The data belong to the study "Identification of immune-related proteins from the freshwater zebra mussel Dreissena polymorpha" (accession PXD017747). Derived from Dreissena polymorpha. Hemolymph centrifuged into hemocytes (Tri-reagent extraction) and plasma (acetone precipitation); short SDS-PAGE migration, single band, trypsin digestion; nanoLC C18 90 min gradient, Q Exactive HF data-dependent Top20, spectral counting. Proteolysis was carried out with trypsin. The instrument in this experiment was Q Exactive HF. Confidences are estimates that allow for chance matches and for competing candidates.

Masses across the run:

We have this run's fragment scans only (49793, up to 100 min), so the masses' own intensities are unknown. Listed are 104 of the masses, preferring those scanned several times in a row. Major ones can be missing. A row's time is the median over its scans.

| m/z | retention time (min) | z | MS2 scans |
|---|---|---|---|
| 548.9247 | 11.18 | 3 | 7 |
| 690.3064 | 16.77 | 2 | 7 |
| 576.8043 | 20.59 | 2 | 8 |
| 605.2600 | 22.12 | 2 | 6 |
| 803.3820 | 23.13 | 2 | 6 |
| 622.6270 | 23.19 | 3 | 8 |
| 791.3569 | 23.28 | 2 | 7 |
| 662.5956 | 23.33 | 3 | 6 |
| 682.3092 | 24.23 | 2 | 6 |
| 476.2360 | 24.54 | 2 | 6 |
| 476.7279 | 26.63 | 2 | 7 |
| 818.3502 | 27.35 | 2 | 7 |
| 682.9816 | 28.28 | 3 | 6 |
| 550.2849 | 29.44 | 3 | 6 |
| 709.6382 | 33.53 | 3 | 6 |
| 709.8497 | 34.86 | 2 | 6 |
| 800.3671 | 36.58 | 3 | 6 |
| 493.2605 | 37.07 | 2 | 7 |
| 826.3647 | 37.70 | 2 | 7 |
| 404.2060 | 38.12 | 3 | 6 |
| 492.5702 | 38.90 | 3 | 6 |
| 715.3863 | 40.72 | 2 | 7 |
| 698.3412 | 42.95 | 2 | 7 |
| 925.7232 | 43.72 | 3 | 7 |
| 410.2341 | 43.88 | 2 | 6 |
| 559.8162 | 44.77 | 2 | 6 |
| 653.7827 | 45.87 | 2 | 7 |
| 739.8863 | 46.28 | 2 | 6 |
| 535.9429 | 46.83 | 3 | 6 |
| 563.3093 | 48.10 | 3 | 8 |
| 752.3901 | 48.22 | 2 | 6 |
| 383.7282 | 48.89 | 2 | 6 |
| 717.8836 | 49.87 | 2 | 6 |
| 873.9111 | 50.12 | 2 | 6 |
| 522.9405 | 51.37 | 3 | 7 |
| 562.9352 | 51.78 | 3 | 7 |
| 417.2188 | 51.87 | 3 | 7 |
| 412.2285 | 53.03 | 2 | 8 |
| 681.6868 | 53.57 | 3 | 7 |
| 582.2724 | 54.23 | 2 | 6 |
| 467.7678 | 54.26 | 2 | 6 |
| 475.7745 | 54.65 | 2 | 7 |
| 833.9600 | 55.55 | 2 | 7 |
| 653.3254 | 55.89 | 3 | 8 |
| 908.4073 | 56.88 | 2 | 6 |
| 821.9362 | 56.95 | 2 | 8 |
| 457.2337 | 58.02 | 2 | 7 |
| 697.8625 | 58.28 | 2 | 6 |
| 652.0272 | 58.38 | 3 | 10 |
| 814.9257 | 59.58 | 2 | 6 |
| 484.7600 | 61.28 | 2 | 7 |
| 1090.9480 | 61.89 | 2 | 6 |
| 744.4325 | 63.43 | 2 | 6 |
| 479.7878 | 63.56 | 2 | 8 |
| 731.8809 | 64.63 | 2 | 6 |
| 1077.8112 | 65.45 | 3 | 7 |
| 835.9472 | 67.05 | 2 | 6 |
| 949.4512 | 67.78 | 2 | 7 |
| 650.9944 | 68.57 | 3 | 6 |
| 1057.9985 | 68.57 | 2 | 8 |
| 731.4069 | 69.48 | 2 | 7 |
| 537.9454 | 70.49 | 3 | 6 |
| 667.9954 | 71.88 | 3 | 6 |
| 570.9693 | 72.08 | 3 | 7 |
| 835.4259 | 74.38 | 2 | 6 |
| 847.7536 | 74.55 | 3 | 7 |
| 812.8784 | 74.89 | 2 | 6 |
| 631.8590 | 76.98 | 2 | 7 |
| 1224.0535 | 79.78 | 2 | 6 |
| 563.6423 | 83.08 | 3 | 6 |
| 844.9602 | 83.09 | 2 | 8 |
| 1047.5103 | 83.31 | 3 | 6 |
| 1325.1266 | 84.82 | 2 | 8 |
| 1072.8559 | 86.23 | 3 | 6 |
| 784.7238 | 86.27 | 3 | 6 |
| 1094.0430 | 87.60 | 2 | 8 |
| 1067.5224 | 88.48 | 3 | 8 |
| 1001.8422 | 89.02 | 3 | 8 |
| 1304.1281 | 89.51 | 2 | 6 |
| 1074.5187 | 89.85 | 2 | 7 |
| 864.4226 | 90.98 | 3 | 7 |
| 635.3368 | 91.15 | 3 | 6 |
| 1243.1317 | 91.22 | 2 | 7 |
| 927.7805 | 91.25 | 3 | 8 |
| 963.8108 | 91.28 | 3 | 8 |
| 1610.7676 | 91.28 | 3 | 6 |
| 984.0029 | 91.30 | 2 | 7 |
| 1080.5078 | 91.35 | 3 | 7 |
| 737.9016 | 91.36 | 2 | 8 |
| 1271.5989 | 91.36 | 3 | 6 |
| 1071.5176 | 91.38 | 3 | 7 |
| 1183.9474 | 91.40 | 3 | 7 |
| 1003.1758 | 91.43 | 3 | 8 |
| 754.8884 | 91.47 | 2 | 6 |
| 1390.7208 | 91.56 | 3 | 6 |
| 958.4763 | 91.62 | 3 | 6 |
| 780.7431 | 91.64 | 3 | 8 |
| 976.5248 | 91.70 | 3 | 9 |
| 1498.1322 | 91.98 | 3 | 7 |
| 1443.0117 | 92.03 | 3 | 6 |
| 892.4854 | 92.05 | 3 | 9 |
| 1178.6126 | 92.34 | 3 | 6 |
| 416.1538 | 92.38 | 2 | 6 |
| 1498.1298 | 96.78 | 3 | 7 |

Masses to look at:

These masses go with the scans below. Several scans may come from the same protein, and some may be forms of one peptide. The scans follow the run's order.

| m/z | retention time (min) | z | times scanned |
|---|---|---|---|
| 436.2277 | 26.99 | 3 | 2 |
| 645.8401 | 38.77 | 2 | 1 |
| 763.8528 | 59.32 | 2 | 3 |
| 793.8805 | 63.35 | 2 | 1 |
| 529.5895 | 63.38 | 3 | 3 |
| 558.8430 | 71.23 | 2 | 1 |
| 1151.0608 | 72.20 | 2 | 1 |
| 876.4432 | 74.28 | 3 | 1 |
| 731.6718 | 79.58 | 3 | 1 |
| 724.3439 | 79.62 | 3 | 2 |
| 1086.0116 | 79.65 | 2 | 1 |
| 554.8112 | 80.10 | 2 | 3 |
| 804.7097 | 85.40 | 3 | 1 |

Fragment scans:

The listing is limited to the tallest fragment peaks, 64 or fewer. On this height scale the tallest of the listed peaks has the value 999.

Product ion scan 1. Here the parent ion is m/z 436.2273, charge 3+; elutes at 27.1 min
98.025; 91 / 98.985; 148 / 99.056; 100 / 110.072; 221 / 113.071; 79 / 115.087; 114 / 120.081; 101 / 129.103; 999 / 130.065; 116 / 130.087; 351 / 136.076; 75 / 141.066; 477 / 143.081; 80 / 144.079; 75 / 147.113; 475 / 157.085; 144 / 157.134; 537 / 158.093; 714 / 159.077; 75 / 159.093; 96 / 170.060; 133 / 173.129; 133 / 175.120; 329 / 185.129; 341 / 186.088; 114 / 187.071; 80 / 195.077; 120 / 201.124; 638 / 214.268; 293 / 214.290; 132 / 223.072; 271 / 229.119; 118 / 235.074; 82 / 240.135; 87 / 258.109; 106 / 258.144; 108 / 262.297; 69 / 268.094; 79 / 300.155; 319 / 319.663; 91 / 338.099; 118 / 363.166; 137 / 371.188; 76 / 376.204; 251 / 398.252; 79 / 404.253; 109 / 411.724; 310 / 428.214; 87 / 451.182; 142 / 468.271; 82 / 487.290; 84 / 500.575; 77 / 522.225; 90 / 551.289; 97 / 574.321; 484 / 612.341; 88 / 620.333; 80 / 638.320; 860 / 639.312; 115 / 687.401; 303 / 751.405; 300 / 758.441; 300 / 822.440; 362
Assignments:
| m/z | ion |
|---|---|
| 129.103 | y1-H2O |
| 130.087 | y1-NH3 |
| 147.113 | y1 |
| 158.093 | a2 |
| 186.088 | b2 |
| 258.109 | AAD internal |
| 258.144 | y2-H2O |
| 300.155 | ADI internal |
| 319.663 | y5 2+ |
| 376.204 | y6 2+ |
| 404.253 | y3 |
| 411.724 | y7 2+ |
| 468.271 | y8 2+ |
| 487.290 | y4-CH4SO |
| 551.289 | y4 |
| 574.321 | y5-CH4SO |
| 638.320 | y5 |
| 687.401 | y6-CH4SO |
| 751.405 | y6 |
| 758.441 | y7-CH4SO |
| 822.440 | y7 |
Putative peptide: NAADIAISM[Oxidation]KEK (99%)

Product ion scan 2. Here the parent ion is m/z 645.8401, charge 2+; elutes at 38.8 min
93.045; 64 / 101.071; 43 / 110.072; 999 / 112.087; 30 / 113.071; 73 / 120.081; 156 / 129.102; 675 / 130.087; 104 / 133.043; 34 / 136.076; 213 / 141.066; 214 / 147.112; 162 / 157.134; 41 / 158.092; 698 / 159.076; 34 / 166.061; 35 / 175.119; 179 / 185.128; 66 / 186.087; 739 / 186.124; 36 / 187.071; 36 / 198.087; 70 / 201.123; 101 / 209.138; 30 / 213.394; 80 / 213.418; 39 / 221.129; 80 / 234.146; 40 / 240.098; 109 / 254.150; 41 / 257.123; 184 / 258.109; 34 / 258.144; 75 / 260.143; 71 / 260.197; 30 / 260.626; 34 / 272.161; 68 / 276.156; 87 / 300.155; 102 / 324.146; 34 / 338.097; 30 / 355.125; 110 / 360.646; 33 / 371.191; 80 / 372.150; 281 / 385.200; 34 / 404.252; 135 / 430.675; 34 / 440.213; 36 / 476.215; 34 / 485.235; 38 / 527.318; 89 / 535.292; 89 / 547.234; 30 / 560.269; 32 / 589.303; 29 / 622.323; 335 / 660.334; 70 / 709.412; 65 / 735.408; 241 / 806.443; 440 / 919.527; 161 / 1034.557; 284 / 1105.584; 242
Relative to scan 1, this peptide measures about 15.99 Da lighter. Recurring here: scan 1's b2, y1 and y3. Shifted by that mass: that scan's y4 to 535.292, y5 to 622.323, y6 to 735.408, y7 to 806.443.
Assignments:
| m/z | ion |
|---|---|
| 129.102 | y1-H2O |
| 130.087 | y1-NH3 |
| 147.112 | y1 |
| 157.134 | IA-CO internal |
| 158.092 | a2 |
| 159.076 | AD-CO internal |
| 185.128 | IA internal |
| 186.087 | b2 |
| 187.071 | AD internal |
| 201.123 | IS internal |
| 240.098 | b3-NH3 |
| 254.150 | AIS-H2O internal |
| 257.123 | b3 |
| 258.109 | AAD internal |
| 258.144 | y2-H2O |
| 260.143 | MK internal |
| 272.161 | AIS internal |
| 276.156 | y2 |
| 300.155 | ADI internal |
| 355.125 | b4-NH3 |
| 371.191 | AADI internal |
| 372.150 | b4 |
| 404.252 | y3 |
| 476.215 | SMKE internal |
| 485.235 | b5 |
| 535.292 | y4 |
| 622.323 | y5 |
| 735.408 | y6 |
| 806.443 | y7 |
| 919.527 | y8 |
| 1034.557 | y9 |
| 1105.584 | y10 |
Putative peptide: NAADIAISMKEK (99%)

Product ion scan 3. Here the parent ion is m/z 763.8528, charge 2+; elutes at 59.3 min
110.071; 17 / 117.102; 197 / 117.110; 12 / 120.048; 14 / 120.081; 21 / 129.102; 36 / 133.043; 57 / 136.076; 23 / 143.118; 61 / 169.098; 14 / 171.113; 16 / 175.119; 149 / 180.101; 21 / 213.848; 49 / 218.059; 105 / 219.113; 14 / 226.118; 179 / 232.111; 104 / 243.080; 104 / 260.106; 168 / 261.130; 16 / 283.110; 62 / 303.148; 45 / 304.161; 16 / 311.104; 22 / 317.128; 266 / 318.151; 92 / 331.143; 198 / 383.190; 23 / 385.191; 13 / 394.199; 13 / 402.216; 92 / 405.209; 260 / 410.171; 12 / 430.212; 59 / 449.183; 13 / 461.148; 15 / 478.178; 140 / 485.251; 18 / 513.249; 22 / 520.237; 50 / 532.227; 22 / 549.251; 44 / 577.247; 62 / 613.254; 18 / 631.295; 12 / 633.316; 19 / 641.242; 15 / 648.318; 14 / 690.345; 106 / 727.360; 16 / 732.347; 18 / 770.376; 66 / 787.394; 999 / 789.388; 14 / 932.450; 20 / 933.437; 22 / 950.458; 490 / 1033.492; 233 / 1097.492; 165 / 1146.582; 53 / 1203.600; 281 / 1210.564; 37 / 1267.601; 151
Assignments:
| m/z | ion |
|---|---|
| 133.043 | immonium C(cam) |
| 136.076 | immonium Y |
| 143.118 | GL-CO internal |
| 171.113 | GL internal |
| 175.119 | y1 |
| 218.059 | C[Carbamidomethyl]G internal |
| 232.111 | a2 |
| 260.106 | b2 |
| 283.110 | M[Oxidation]Y-CO internal |
| 304.161 | y2 |
| 311.104 | M[Oxidation]Y internal |
| 317.128 | b3 |
| 331.143 | C[Carbamidomethyl]GL internal |
| 383.190 | PGLD internal |
| 385.191 | y7-H2O 2+ |
| 394.199 | y7 2+ |
| 402.216 | a4 |
| 405.209 | y3 |
| 430.212 | b4 |
| 478.178 | C[Carbamidomethyl]GLM[Oxidation] internal |
| 513.249 | b5-CH4SO |
| 520.237 | y4 |
| 549.251 | y9 2+ |
| 577.247 | b5 |
| 633.316 | y5 |
| 690.345 | y6 |
| 787.394 | y7 |
| 932.450 | y8-H2O |
| 933.437 | y8-NH3 |
| 950.458 | y8 |
| 1033.492 | y9-CH4SO |
| 1097.492 | y9 |
| 1146.582 | y10-CH4SO |
| 1203.600 | y11-CH4SO |
| 1267.601 | y11 |
Putative peptide: VC[Carbamidomethyl]GLM[Oxidation]YPGLDTER (99%)

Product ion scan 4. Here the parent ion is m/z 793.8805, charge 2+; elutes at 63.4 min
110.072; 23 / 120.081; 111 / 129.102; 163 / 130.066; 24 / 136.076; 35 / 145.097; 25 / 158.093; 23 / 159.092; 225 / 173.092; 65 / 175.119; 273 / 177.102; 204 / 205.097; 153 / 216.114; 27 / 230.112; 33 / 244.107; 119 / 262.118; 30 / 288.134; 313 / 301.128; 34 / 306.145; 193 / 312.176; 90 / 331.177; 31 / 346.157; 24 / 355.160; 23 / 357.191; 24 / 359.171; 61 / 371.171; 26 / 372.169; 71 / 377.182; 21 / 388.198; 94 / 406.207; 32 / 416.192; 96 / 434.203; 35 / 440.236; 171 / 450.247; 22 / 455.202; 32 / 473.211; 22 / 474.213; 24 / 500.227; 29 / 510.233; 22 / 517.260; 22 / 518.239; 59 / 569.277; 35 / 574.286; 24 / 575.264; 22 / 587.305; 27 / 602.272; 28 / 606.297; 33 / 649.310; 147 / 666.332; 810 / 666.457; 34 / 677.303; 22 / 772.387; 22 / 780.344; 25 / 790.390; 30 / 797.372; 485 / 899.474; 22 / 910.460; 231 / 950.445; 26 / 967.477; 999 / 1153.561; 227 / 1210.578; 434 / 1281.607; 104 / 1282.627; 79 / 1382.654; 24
Assignments:
| m/z | ion |
|---|---|
| 110.072 | immonium H |
| 120.081 | immonium F |
| 145.097 | TA-CO internal |
| 158.093 | y1-NH3 |
| 159.092 | immonium W |
| 173.092 | TA internal |
| 175.119 | y1 |
| 177.102 | a2 |
| 205.097 | b2 |
| 216.114 | GW-CO internal |
| 230.112 | TAG internal |
| 244.107 | GW internal |
| 288.134 | b3-H2O |
| 301.128 | GWG internal |
| 306.145 | b3 |
| 312.176 | y2 |
| 355.160 | PEQ internal |
| 357.191 | WGL internal |
| 359.171 | b4-H2O |
| 372.169 | AGWG internal |
| 377.182 | b4 |
| 406.207 | a5 |
| 416.192 | b5-H2O |
| 434.203 | b5 |
| 440.236 | y3 |
| 569.277 | y4 |
| 602.272 | b6-H2O |
| 649.310 | y5-NH3 |
| 666.332 | y5 |
| 677.303 | b7 |
| 780.344 | y6-NH3 |
| 790.390 | b8 |
| 797.372 | y6 |
| 910.460 | y7 |
| 950.445 | y8-NH3 |
| 967.477 | y8 |
| 1153.561 | y9 |
| 1210.578 | y10 |
| 1281.607 | y11 |
| 1382.654 | y12 |
Putative peptide: GFTAGWGLMPEQHR (99%)

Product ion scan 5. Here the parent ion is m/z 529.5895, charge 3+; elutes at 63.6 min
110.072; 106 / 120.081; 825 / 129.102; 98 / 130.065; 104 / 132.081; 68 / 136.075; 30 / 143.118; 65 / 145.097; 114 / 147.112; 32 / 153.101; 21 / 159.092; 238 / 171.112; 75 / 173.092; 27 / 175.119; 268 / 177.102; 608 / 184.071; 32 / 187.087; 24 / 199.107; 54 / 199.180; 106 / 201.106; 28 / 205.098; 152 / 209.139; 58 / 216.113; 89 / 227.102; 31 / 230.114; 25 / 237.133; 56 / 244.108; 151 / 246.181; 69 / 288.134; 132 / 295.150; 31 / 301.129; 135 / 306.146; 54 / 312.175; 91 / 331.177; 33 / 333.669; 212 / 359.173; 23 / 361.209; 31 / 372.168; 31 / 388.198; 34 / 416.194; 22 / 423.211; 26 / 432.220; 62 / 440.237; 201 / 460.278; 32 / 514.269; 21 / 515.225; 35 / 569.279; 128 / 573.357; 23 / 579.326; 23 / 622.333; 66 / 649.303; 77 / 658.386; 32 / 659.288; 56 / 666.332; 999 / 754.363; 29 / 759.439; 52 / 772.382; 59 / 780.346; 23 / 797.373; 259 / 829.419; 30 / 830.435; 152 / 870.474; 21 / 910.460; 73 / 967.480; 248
The same neutral mass as scan 4, in a different charge state and at about the same time. The peaks in common include scan 4's y1, y2, y3, y4, y5, y6, y7 and y8.
Assignments:
| m/z | ion |
|---|---|
| 110.072 | immonium H |
| 120.081 | immonium F |
| 143.118 | GL-CO internal |
| 145.097 | TA-CO internal |
| 159.092 | immonium W |
| 171.112 | GL internal |
| 173.092 | TA internal |
| 175.119 | y1 |
| 177.102 | a2 |
| 187.087 | b2-H2O |
| 199.107 | PE-CO internal |
| 205.098 | b2 |
| 216.113 | GW-CO internal |
| 227.102 | PE internal |
| 230.114 | TAG internal |
| 244.108 | GW internal |
| 288.134 | b3-H2O |
| 295.150 | y2-NH3 |
| 301.129 | GWG internal |
| 306.146 | b3 |
| 312.175 | y2 |
| 333.669 | y5 2+ |
| 359.173 | b4-H2O |
| 372.168 | AGWG internal |
| 416.194 | b5-H2O |
| 423.211 | y3-NH3 |
| 440.237 | y3 |
| 569.279 | y4 |
| 649.303 | y5-NH3 |
| 659.288 | b7-H2O |
| 666.332 | y5 |
| 772.382 | b8-H2O |
| 780.346 | y6-NH3 |
| 797.373 | y6 |
| 910.460 | y7 |
| 967.480 | y8 |
Putative peptide: GFTAGWGLMPEQHR (99%)

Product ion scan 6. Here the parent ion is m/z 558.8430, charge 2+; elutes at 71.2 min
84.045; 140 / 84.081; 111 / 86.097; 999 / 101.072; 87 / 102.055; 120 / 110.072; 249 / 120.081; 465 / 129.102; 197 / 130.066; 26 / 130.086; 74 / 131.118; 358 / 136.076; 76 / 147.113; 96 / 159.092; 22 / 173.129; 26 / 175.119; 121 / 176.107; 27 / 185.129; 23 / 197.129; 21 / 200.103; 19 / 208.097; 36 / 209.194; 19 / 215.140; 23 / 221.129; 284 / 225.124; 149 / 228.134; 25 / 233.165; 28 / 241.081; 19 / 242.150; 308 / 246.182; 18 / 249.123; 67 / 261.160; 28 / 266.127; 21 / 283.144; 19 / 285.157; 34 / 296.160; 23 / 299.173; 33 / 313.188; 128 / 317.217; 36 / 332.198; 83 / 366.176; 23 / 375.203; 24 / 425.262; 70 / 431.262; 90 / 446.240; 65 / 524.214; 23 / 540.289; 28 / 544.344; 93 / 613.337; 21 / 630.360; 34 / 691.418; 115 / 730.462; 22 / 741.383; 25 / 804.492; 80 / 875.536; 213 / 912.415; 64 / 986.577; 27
Assignments:
| m/z | ion |
|---|---|
| 84.045 | immonium Q-NH3 |
| 84.081 | immonium K-NH3 |
| 86.097 | immonium L/I |
| 101.072 | immonium Q |
| 120.081 | immonium F |
| 129.102 | y1-H2O |
| 130.086 | y1-NH3 |
| 147.113 | y1 |
| 185.129 | AL internal |
| 200.103 | QA internal |
| 225.124 | b2-NH3 |
| 228.134 | LN internal |
| 233.165 | LF-CO internal |
| 242.150 | b2 |
| 246.182 | y2 |
| 261.160 | LF internal |
| 285.157 | NAV internal |
| 296.160 | b3-NH3 |
| 299.173 | LNA internal |
| 313.188 | b3 |
| 317.217 | y3 |
| 332.198 | ALF internal |
| 375.203 | FLN internal |
| 431.262 | y4 |
| 446.240 | FLNA internal |
| 544.344 | y5 |
| 691.418 | y6 |
| 804.492 | y7 |
| 875.536 | y8 |
| 986.577 | y9-NH3 |
Putative peptide: LQALFLNAVK (99%)

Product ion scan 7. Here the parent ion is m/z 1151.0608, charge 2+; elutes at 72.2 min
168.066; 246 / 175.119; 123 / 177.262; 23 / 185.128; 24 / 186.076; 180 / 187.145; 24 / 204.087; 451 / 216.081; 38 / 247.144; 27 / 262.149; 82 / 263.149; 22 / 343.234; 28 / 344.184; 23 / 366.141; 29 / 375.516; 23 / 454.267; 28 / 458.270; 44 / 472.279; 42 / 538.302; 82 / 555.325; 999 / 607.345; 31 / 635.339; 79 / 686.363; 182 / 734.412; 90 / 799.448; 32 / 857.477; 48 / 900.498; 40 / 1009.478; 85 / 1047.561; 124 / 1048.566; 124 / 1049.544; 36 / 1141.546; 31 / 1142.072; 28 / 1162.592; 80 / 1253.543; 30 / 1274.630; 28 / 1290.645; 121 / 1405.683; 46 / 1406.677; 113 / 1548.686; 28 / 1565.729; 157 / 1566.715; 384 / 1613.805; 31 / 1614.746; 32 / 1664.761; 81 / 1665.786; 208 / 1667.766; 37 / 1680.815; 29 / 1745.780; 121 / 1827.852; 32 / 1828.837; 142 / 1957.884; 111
Assignments:
| m/z | ion |
|---|---|
| 175.119 | y1 |
| 262.149 | y2 |
| 343.234 | b3 |
| 344.184 | TLE internal |
| 454.267 | b4-H2O |
| 458.270 | y4 |
| 472.279 | b4 |
| 538.302 | y5-NH3 |
| 555.325 | y5 |
| 607.345 | a5 |
| 635.339 | b5 |
| 686.363 | y6 |
| 734.412 | b6 |
| 799.448 | y7 |
| 900.498 | y8 |
| 1009.478 | b8 |
| 1047.561 | y9 |
| 1048.566 | y9 M+1 |
| 1141.546 | p-NH3 2+ |
| 1162.592 | y10 |
| 1290.645 | y11 |
| 1405.683 | y12 |
| 1406.677 | y12 M+1 |
| 1548.686 | y13-NH3 |
| 1565.729 | y13 |
| 1664.761 | y14 |
| 1827.852 | y15 |
Putative peptide: KTLEYVC[Carbamidomethyl]DQDFTLMPPVSR at M+2 (60%); else KTLEYVC[Carbamidomethyl]DQ[Deamidated]DFTLMPPVSR at M+1 (35%)
The extra dalton could be deamidation or an isotope peak.

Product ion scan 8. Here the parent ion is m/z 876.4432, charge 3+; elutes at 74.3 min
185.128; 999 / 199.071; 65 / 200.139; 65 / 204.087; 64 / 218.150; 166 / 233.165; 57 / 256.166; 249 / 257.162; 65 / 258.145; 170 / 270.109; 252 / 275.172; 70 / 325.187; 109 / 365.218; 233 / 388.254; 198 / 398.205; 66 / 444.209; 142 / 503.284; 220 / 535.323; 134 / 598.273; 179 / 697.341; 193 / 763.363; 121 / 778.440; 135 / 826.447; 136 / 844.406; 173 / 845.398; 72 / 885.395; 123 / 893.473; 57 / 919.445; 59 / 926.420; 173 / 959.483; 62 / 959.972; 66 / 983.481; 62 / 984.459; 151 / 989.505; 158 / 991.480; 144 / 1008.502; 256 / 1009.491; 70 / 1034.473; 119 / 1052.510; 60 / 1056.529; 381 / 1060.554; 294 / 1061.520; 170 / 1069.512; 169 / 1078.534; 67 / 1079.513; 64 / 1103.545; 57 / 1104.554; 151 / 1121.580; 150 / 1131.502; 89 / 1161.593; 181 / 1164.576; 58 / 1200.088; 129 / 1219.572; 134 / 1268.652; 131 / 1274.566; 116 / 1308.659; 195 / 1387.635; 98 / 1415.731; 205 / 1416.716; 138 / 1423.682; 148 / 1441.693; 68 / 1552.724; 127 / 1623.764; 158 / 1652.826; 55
Assignments:
| m/z | ion |
|---|---|
| 257.162 | y2-H2O |
| 258.145 | y2-NH3 |
| 275.172 | y2 |
| 388.254 | y3 |
| 503.284 | y4 |
| 598.273 | PPHEH internal |
| 697.341 | PPHEHV internal |
| 778.440 | y6 |
| 893.473 | y7 |
| 959.483 | y15 2+ |
| 991.480 | y8-NH3 |
| 1008.502 | y8 |
| 1056.529 | y17 2+ |
| 1104.554 | y9-NH3 |
| 1121.580 | y9 |
| 1164.576 | y19 2+ |
| 1200.088 | y20 2+ |
| 1268.652 | y10 |
| 1415.731 | y11 |
Putative peptide: IIASEPPHEHVFFIDDFKDLQK at M+2 (90%)

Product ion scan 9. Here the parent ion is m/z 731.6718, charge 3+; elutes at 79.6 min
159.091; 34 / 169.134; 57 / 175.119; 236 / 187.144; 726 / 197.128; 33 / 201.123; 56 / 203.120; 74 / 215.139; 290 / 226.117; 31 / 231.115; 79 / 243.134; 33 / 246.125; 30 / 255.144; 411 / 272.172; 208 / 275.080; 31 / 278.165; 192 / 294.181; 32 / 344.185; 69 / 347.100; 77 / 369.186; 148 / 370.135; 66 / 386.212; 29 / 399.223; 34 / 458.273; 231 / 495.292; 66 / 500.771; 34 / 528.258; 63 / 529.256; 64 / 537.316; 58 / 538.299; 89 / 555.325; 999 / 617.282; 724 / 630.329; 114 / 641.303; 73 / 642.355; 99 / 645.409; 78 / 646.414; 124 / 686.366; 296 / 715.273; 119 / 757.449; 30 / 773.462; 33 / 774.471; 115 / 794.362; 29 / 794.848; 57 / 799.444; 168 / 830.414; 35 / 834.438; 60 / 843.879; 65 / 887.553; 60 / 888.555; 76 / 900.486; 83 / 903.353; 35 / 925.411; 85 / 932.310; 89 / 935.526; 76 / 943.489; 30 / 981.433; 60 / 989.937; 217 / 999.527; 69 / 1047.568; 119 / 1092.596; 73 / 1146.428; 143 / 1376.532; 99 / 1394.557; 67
Assignments:
| m/z | ion |
|---|---|
| 175.119 | y1 |
| 187.144 | a2 |
| 197.128 | b2-H2O |
| 215.139 | b2 |
| 243.134 | LE internal |
| 278.165 | y5 2+ |
| 294.181 | PPV internal |
| 344.185 | b3 |
| 458.273 | y4 |
| 537.316 | y5-H2O |
| 538.299 | y5-NH3 |
| 555.325 | y5 |
| 617.282 | y15 3+ |
| 686.366 | y6 |
| 799.444 | y7 |
| 843.879 | y14 2+ |
| 900.486 | y8 |
| 903.353 | b7 |
| 925.411 | y15 2+ |
| 981.433 | y16-NH3 2+ |
| 989.937 | y16 2+ |
| 1047.568 | y9 |
| 1146.428 | b9 |
| 1376.532 | b11-H2O |
| 1394.557 | b11 |
Putative peptide: TLEYVC[Carbamidomethyl]DQDFTLMPPVSR with a sodium ion in place of a proton (+21.982 Da) (unlocalised) (90%)

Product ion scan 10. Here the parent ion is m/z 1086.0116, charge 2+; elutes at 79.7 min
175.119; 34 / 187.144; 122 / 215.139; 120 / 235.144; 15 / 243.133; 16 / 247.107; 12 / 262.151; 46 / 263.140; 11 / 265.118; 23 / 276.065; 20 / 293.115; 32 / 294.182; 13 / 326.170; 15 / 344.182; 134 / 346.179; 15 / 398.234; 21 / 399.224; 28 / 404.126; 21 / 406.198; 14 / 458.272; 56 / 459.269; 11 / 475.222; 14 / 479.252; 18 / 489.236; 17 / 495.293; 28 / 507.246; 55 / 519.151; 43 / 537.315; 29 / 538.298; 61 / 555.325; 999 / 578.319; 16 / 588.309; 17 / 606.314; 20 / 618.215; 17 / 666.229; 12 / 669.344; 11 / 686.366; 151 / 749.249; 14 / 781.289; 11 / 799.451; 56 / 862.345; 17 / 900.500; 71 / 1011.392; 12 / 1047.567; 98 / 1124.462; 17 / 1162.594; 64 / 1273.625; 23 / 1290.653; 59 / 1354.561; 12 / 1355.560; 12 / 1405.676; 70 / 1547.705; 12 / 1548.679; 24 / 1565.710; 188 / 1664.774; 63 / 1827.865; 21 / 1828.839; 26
Relative to scan 9, the neutral mass is about 21.98 Da lighter. Shared peaks include that scan's b3, y1, y4, y5, y6, y7, y8 and y9. Shifted by that mass: scan 9's b9 to 1124.462.
Assignments:
| m/z | ion |
|---|---|
| 175.119 | y1 |
| 187.144 | a2 |
| 215.139 | b2 |
| 235.144 | YV-CO internal |
| 243.133 | LE internal |
| 262.151 | y2 |
| 263.140 | YV internal |
| 265.118 | EY-CO internal |
| 276.065 | C[Carbamidomethyl]D internal |
| 293.115 | EY internal |
| 294.182 | PPV internal |
| 326.170 | b3-H2O |
| 344.182 | b3 |
| 346.179 | TLM internal |
| 404.126 | C[Carbamidomethyl]DQ internal |
| 406.198 | LEY internal |
| 458.272 | y4 |
| 479.252 | a4 |
| 489.236 | b4-H2O |
| 507.246 | b4 |
| 519.151 | C[Carbamidomethyl]DQD internal |
| 537.315 | y5-H2O |
| 538.298 | y5-NH3 |
| 555.325 | y5 |
| 578.319 | a5 |
| 606.314 | b5 |
| 669.344 | y6-NH3 |
| 686.366 | y6 |
| 799.451 | y7 |
| 900.500 | y8 |
| 1047.567 | y9 |
| 1124.462 | b9 |
| 1162.594 | y10 |
| 1273.625 | y11-NH3 |
| 1290.653 | y11 |
| 1354.561 | b11-H2O |
| 1355.560 | b11-H2O M+1 |
| 1405.676 | y12 |
| 1547.705 | y13-H2O |
| 1548.679 | y13-NH3 |
| 1565.710 | y13 |
| 1664.774 | y14 |
Putative peptide: TLEYVC[Carbamidomethyl]DQDFTLMPPVSR (99%)

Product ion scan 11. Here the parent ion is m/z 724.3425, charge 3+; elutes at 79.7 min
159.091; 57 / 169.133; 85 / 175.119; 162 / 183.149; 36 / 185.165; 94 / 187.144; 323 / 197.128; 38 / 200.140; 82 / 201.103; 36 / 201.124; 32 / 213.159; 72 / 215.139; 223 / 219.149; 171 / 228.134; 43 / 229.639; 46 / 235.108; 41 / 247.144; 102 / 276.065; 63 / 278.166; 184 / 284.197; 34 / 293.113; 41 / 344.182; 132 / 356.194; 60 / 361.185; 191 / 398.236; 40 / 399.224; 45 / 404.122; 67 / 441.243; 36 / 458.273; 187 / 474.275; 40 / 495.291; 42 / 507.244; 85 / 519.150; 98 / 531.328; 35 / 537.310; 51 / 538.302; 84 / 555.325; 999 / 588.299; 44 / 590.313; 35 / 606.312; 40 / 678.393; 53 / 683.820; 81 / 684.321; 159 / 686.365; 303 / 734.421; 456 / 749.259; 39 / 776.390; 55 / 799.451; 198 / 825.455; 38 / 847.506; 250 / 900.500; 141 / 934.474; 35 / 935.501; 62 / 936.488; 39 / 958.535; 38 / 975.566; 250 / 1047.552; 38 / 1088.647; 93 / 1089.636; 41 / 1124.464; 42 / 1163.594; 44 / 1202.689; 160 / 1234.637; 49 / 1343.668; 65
Same neutral mass as scan 10, in a different charge state and at about the same time. The peaks in common include that scan's b5, b9, y1, y4, y5, y6, y7 and y8.
Assignments:
| m/z | ion |
|---|---|
| 175.119 | y1 |
| 187.144 | a2 |
| 197.128 | b2-H2O |
| 215.139 | b2 |
| 229.639 | y4 2+ |
| 276.065 | C[Carbamidomethyl]D internal |
| 278.166 | y5 2+ |
| 293.113 | EY internal |
| 344.182 | b3 |
| 404.122 | C[Carbamidomethyl]DQ internal |
| 441.243 | y4-NH3 |
| 458.273 | y4 |
| 507.244 | b4 |
| 519.150 | C[Carbamidomethyl]DQD internal |
| 537.310 | y5-H2O |
| 538.302 | y5-NH3 |
| 555.325 | y5 |
| 588.299 | b5-H2O |
| 606.312 | b5 |
| 686.365 | y6 |
| 799.451 | y7 |
| 900.500 | y8 |
| 1124.464 | b9 |
Putative peptide: TLEYVC[Carbamidomethyl]DQDFTLMPPVSR (99%)

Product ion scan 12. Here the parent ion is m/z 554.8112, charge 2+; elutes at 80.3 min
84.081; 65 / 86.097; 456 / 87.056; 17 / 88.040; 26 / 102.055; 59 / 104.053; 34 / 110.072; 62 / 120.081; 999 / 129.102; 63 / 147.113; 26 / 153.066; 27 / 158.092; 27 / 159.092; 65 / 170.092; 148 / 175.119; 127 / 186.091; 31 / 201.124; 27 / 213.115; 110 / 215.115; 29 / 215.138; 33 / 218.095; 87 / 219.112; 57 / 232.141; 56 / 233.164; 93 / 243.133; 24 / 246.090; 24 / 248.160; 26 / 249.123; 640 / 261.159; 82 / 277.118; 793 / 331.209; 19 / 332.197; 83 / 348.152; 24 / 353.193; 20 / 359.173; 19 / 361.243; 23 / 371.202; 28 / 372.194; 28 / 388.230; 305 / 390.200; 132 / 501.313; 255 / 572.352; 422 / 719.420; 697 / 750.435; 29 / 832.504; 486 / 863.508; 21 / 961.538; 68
Assignments:
| m/z | ion |
|---|---|
| 86.097 | immonium L/I |
| 102.055 | immonium E |
| 120.081 | immonium F |
| 158.092 | y1-NH3 |
| 175.119 | y1 |
| 215.115 | y2-NH3 |
| 215.138 | EI-CO internal |
| 219.112 | FA internal |
| 232.141 | y2 |
| 233.164 | IF-CO internal |
| 243.133 | EI internal |
| 249.123 | a2 |
| 261.159 | IF internal |
| 277.118 | b2 |
| 331.209 | y3 |
| 332.197 | IFA internal |
| 371.202 | y4-NH3 |
| 372.194 | b3-H2O |
| 388.230 | y4 |
| 390.200 | b3 |
| 501.313 | y5 |
| 572.352 | y6 |
| 719.420 | y7 |
| 832.504 | y8 |
| 961.538 | y9 |
Putative peptide: FEIFALGVGR (99%)

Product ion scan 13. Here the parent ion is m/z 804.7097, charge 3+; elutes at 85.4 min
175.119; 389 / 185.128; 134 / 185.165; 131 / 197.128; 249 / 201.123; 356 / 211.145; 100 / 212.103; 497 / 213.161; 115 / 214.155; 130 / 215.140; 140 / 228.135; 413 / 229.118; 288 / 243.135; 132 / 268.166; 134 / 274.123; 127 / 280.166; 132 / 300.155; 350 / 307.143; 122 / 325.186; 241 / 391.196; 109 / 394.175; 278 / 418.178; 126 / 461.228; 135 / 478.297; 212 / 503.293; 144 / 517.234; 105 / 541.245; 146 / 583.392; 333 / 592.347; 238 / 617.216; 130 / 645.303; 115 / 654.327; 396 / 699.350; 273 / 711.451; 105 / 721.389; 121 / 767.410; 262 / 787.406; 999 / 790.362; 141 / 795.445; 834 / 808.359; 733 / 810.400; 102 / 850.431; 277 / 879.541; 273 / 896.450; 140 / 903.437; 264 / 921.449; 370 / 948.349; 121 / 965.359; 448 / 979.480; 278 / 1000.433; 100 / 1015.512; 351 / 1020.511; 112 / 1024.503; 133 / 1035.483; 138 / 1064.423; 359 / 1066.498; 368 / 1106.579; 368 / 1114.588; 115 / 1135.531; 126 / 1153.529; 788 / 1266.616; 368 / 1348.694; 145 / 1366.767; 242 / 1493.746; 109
Assignments:
| m/z | ion |
|---|---|
| 307.143 | y2 |
| 394.175 | y3 |
| 541.245 | y4 |
| 617.216 | b5 |
| 654.327 | y5 |
| 767.410 | y6 |
| 896.450 | y7 |
| 965.359 | b8 |
| 1024.503 | y8 |
| 1064.423 | b9 |
| 1348.694 | y11 |
Putative peptide: C[Carbamidomethyl]DHGFFSNVPNLQEILFSC[Carbamidomethyl]K (99%)

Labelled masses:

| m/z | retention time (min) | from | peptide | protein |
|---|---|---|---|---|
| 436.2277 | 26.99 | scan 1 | NAADIAISM[Oxidation]KEK | C3/C5 convertase (A0A9D4J5J2) |
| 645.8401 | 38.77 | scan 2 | NAADIAISMKEK | C3/C5 convertase (A0A9D4J5J2) |
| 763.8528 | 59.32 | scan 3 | VC[Carbamidomethyl]GLM[Oxidation]YPGLDTER | C3/C5 convertase (A0A9D4J5J2) |
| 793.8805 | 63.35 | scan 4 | GFTAGWGLMPEQHR | C3/C5 convertase (A0A9D4J5J2) |
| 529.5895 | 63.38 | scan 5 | GFTAGWGLMPEQHR | C3/C5 convertase (A0A9D4J5J2) |
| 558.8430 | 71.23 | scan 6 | LQALFLNAVK | Uncharacterized protein (A0A9D4FLN7) |
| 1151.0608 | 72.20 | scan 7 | KTLEYVC[Carbamidomethyl]DQDFTLMPPVSR at M+2 (uncertain) | C3/C5 convertase (A0A9D4J5J2) |
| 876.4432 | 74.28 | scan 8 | IIASEPPHEHVFFIDDFKDLQK at M+2 | C3/C5 convertase (A0A9D4J5J2) |
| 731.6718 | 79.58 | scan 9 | TLEYVC[Carbamidomethyl]DQDFTLMPPVSR, carrying a sodium ion in place of a proton (+21.982 Da) at an undetermined site | C3/C5 convertase (A0A9D4J5J2) |
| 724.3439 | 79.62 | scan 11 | TLEYVC[Carbamidomethyl]DQDFTLMPPVSR | C3/C5 convertase (A0A9D4J5J2) |
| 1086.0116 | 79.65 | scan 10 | TLEYVC[Carbamidomethyl]DQDFTLMPPVSR | C3/C5 convertase (A0A9D4J5J2) |
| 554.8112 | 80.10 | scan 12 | FEIFALGVGR | C3/C5 convertase (A0A9D4J5J2) |
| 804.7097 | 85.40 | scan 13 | C[Carbamidomethyl]DHGFFSNVPNLQEILFSC[Carbamidomethyl]K | Uncharacterized protein (A0A9D4FLN7) |

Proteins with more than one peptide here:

- Scans 1, 2, 3, 4, 5, 7, 8, 9, 10, 11 and 12: 7 peptides of C3/C5 convertase (DPMN_149684, A0A9D4J5J2). These scans cover residues 44-62, 150-161, 335-344, 353-374, 551-564 and 583-595 of its 741 residues.
- Scans 6 and 13: 2 peptides of Uncharacterized protein (DPMN_154730, A0A9D4FLN7). These scans cover residues 56-75 and 98-107 of its 641 residues.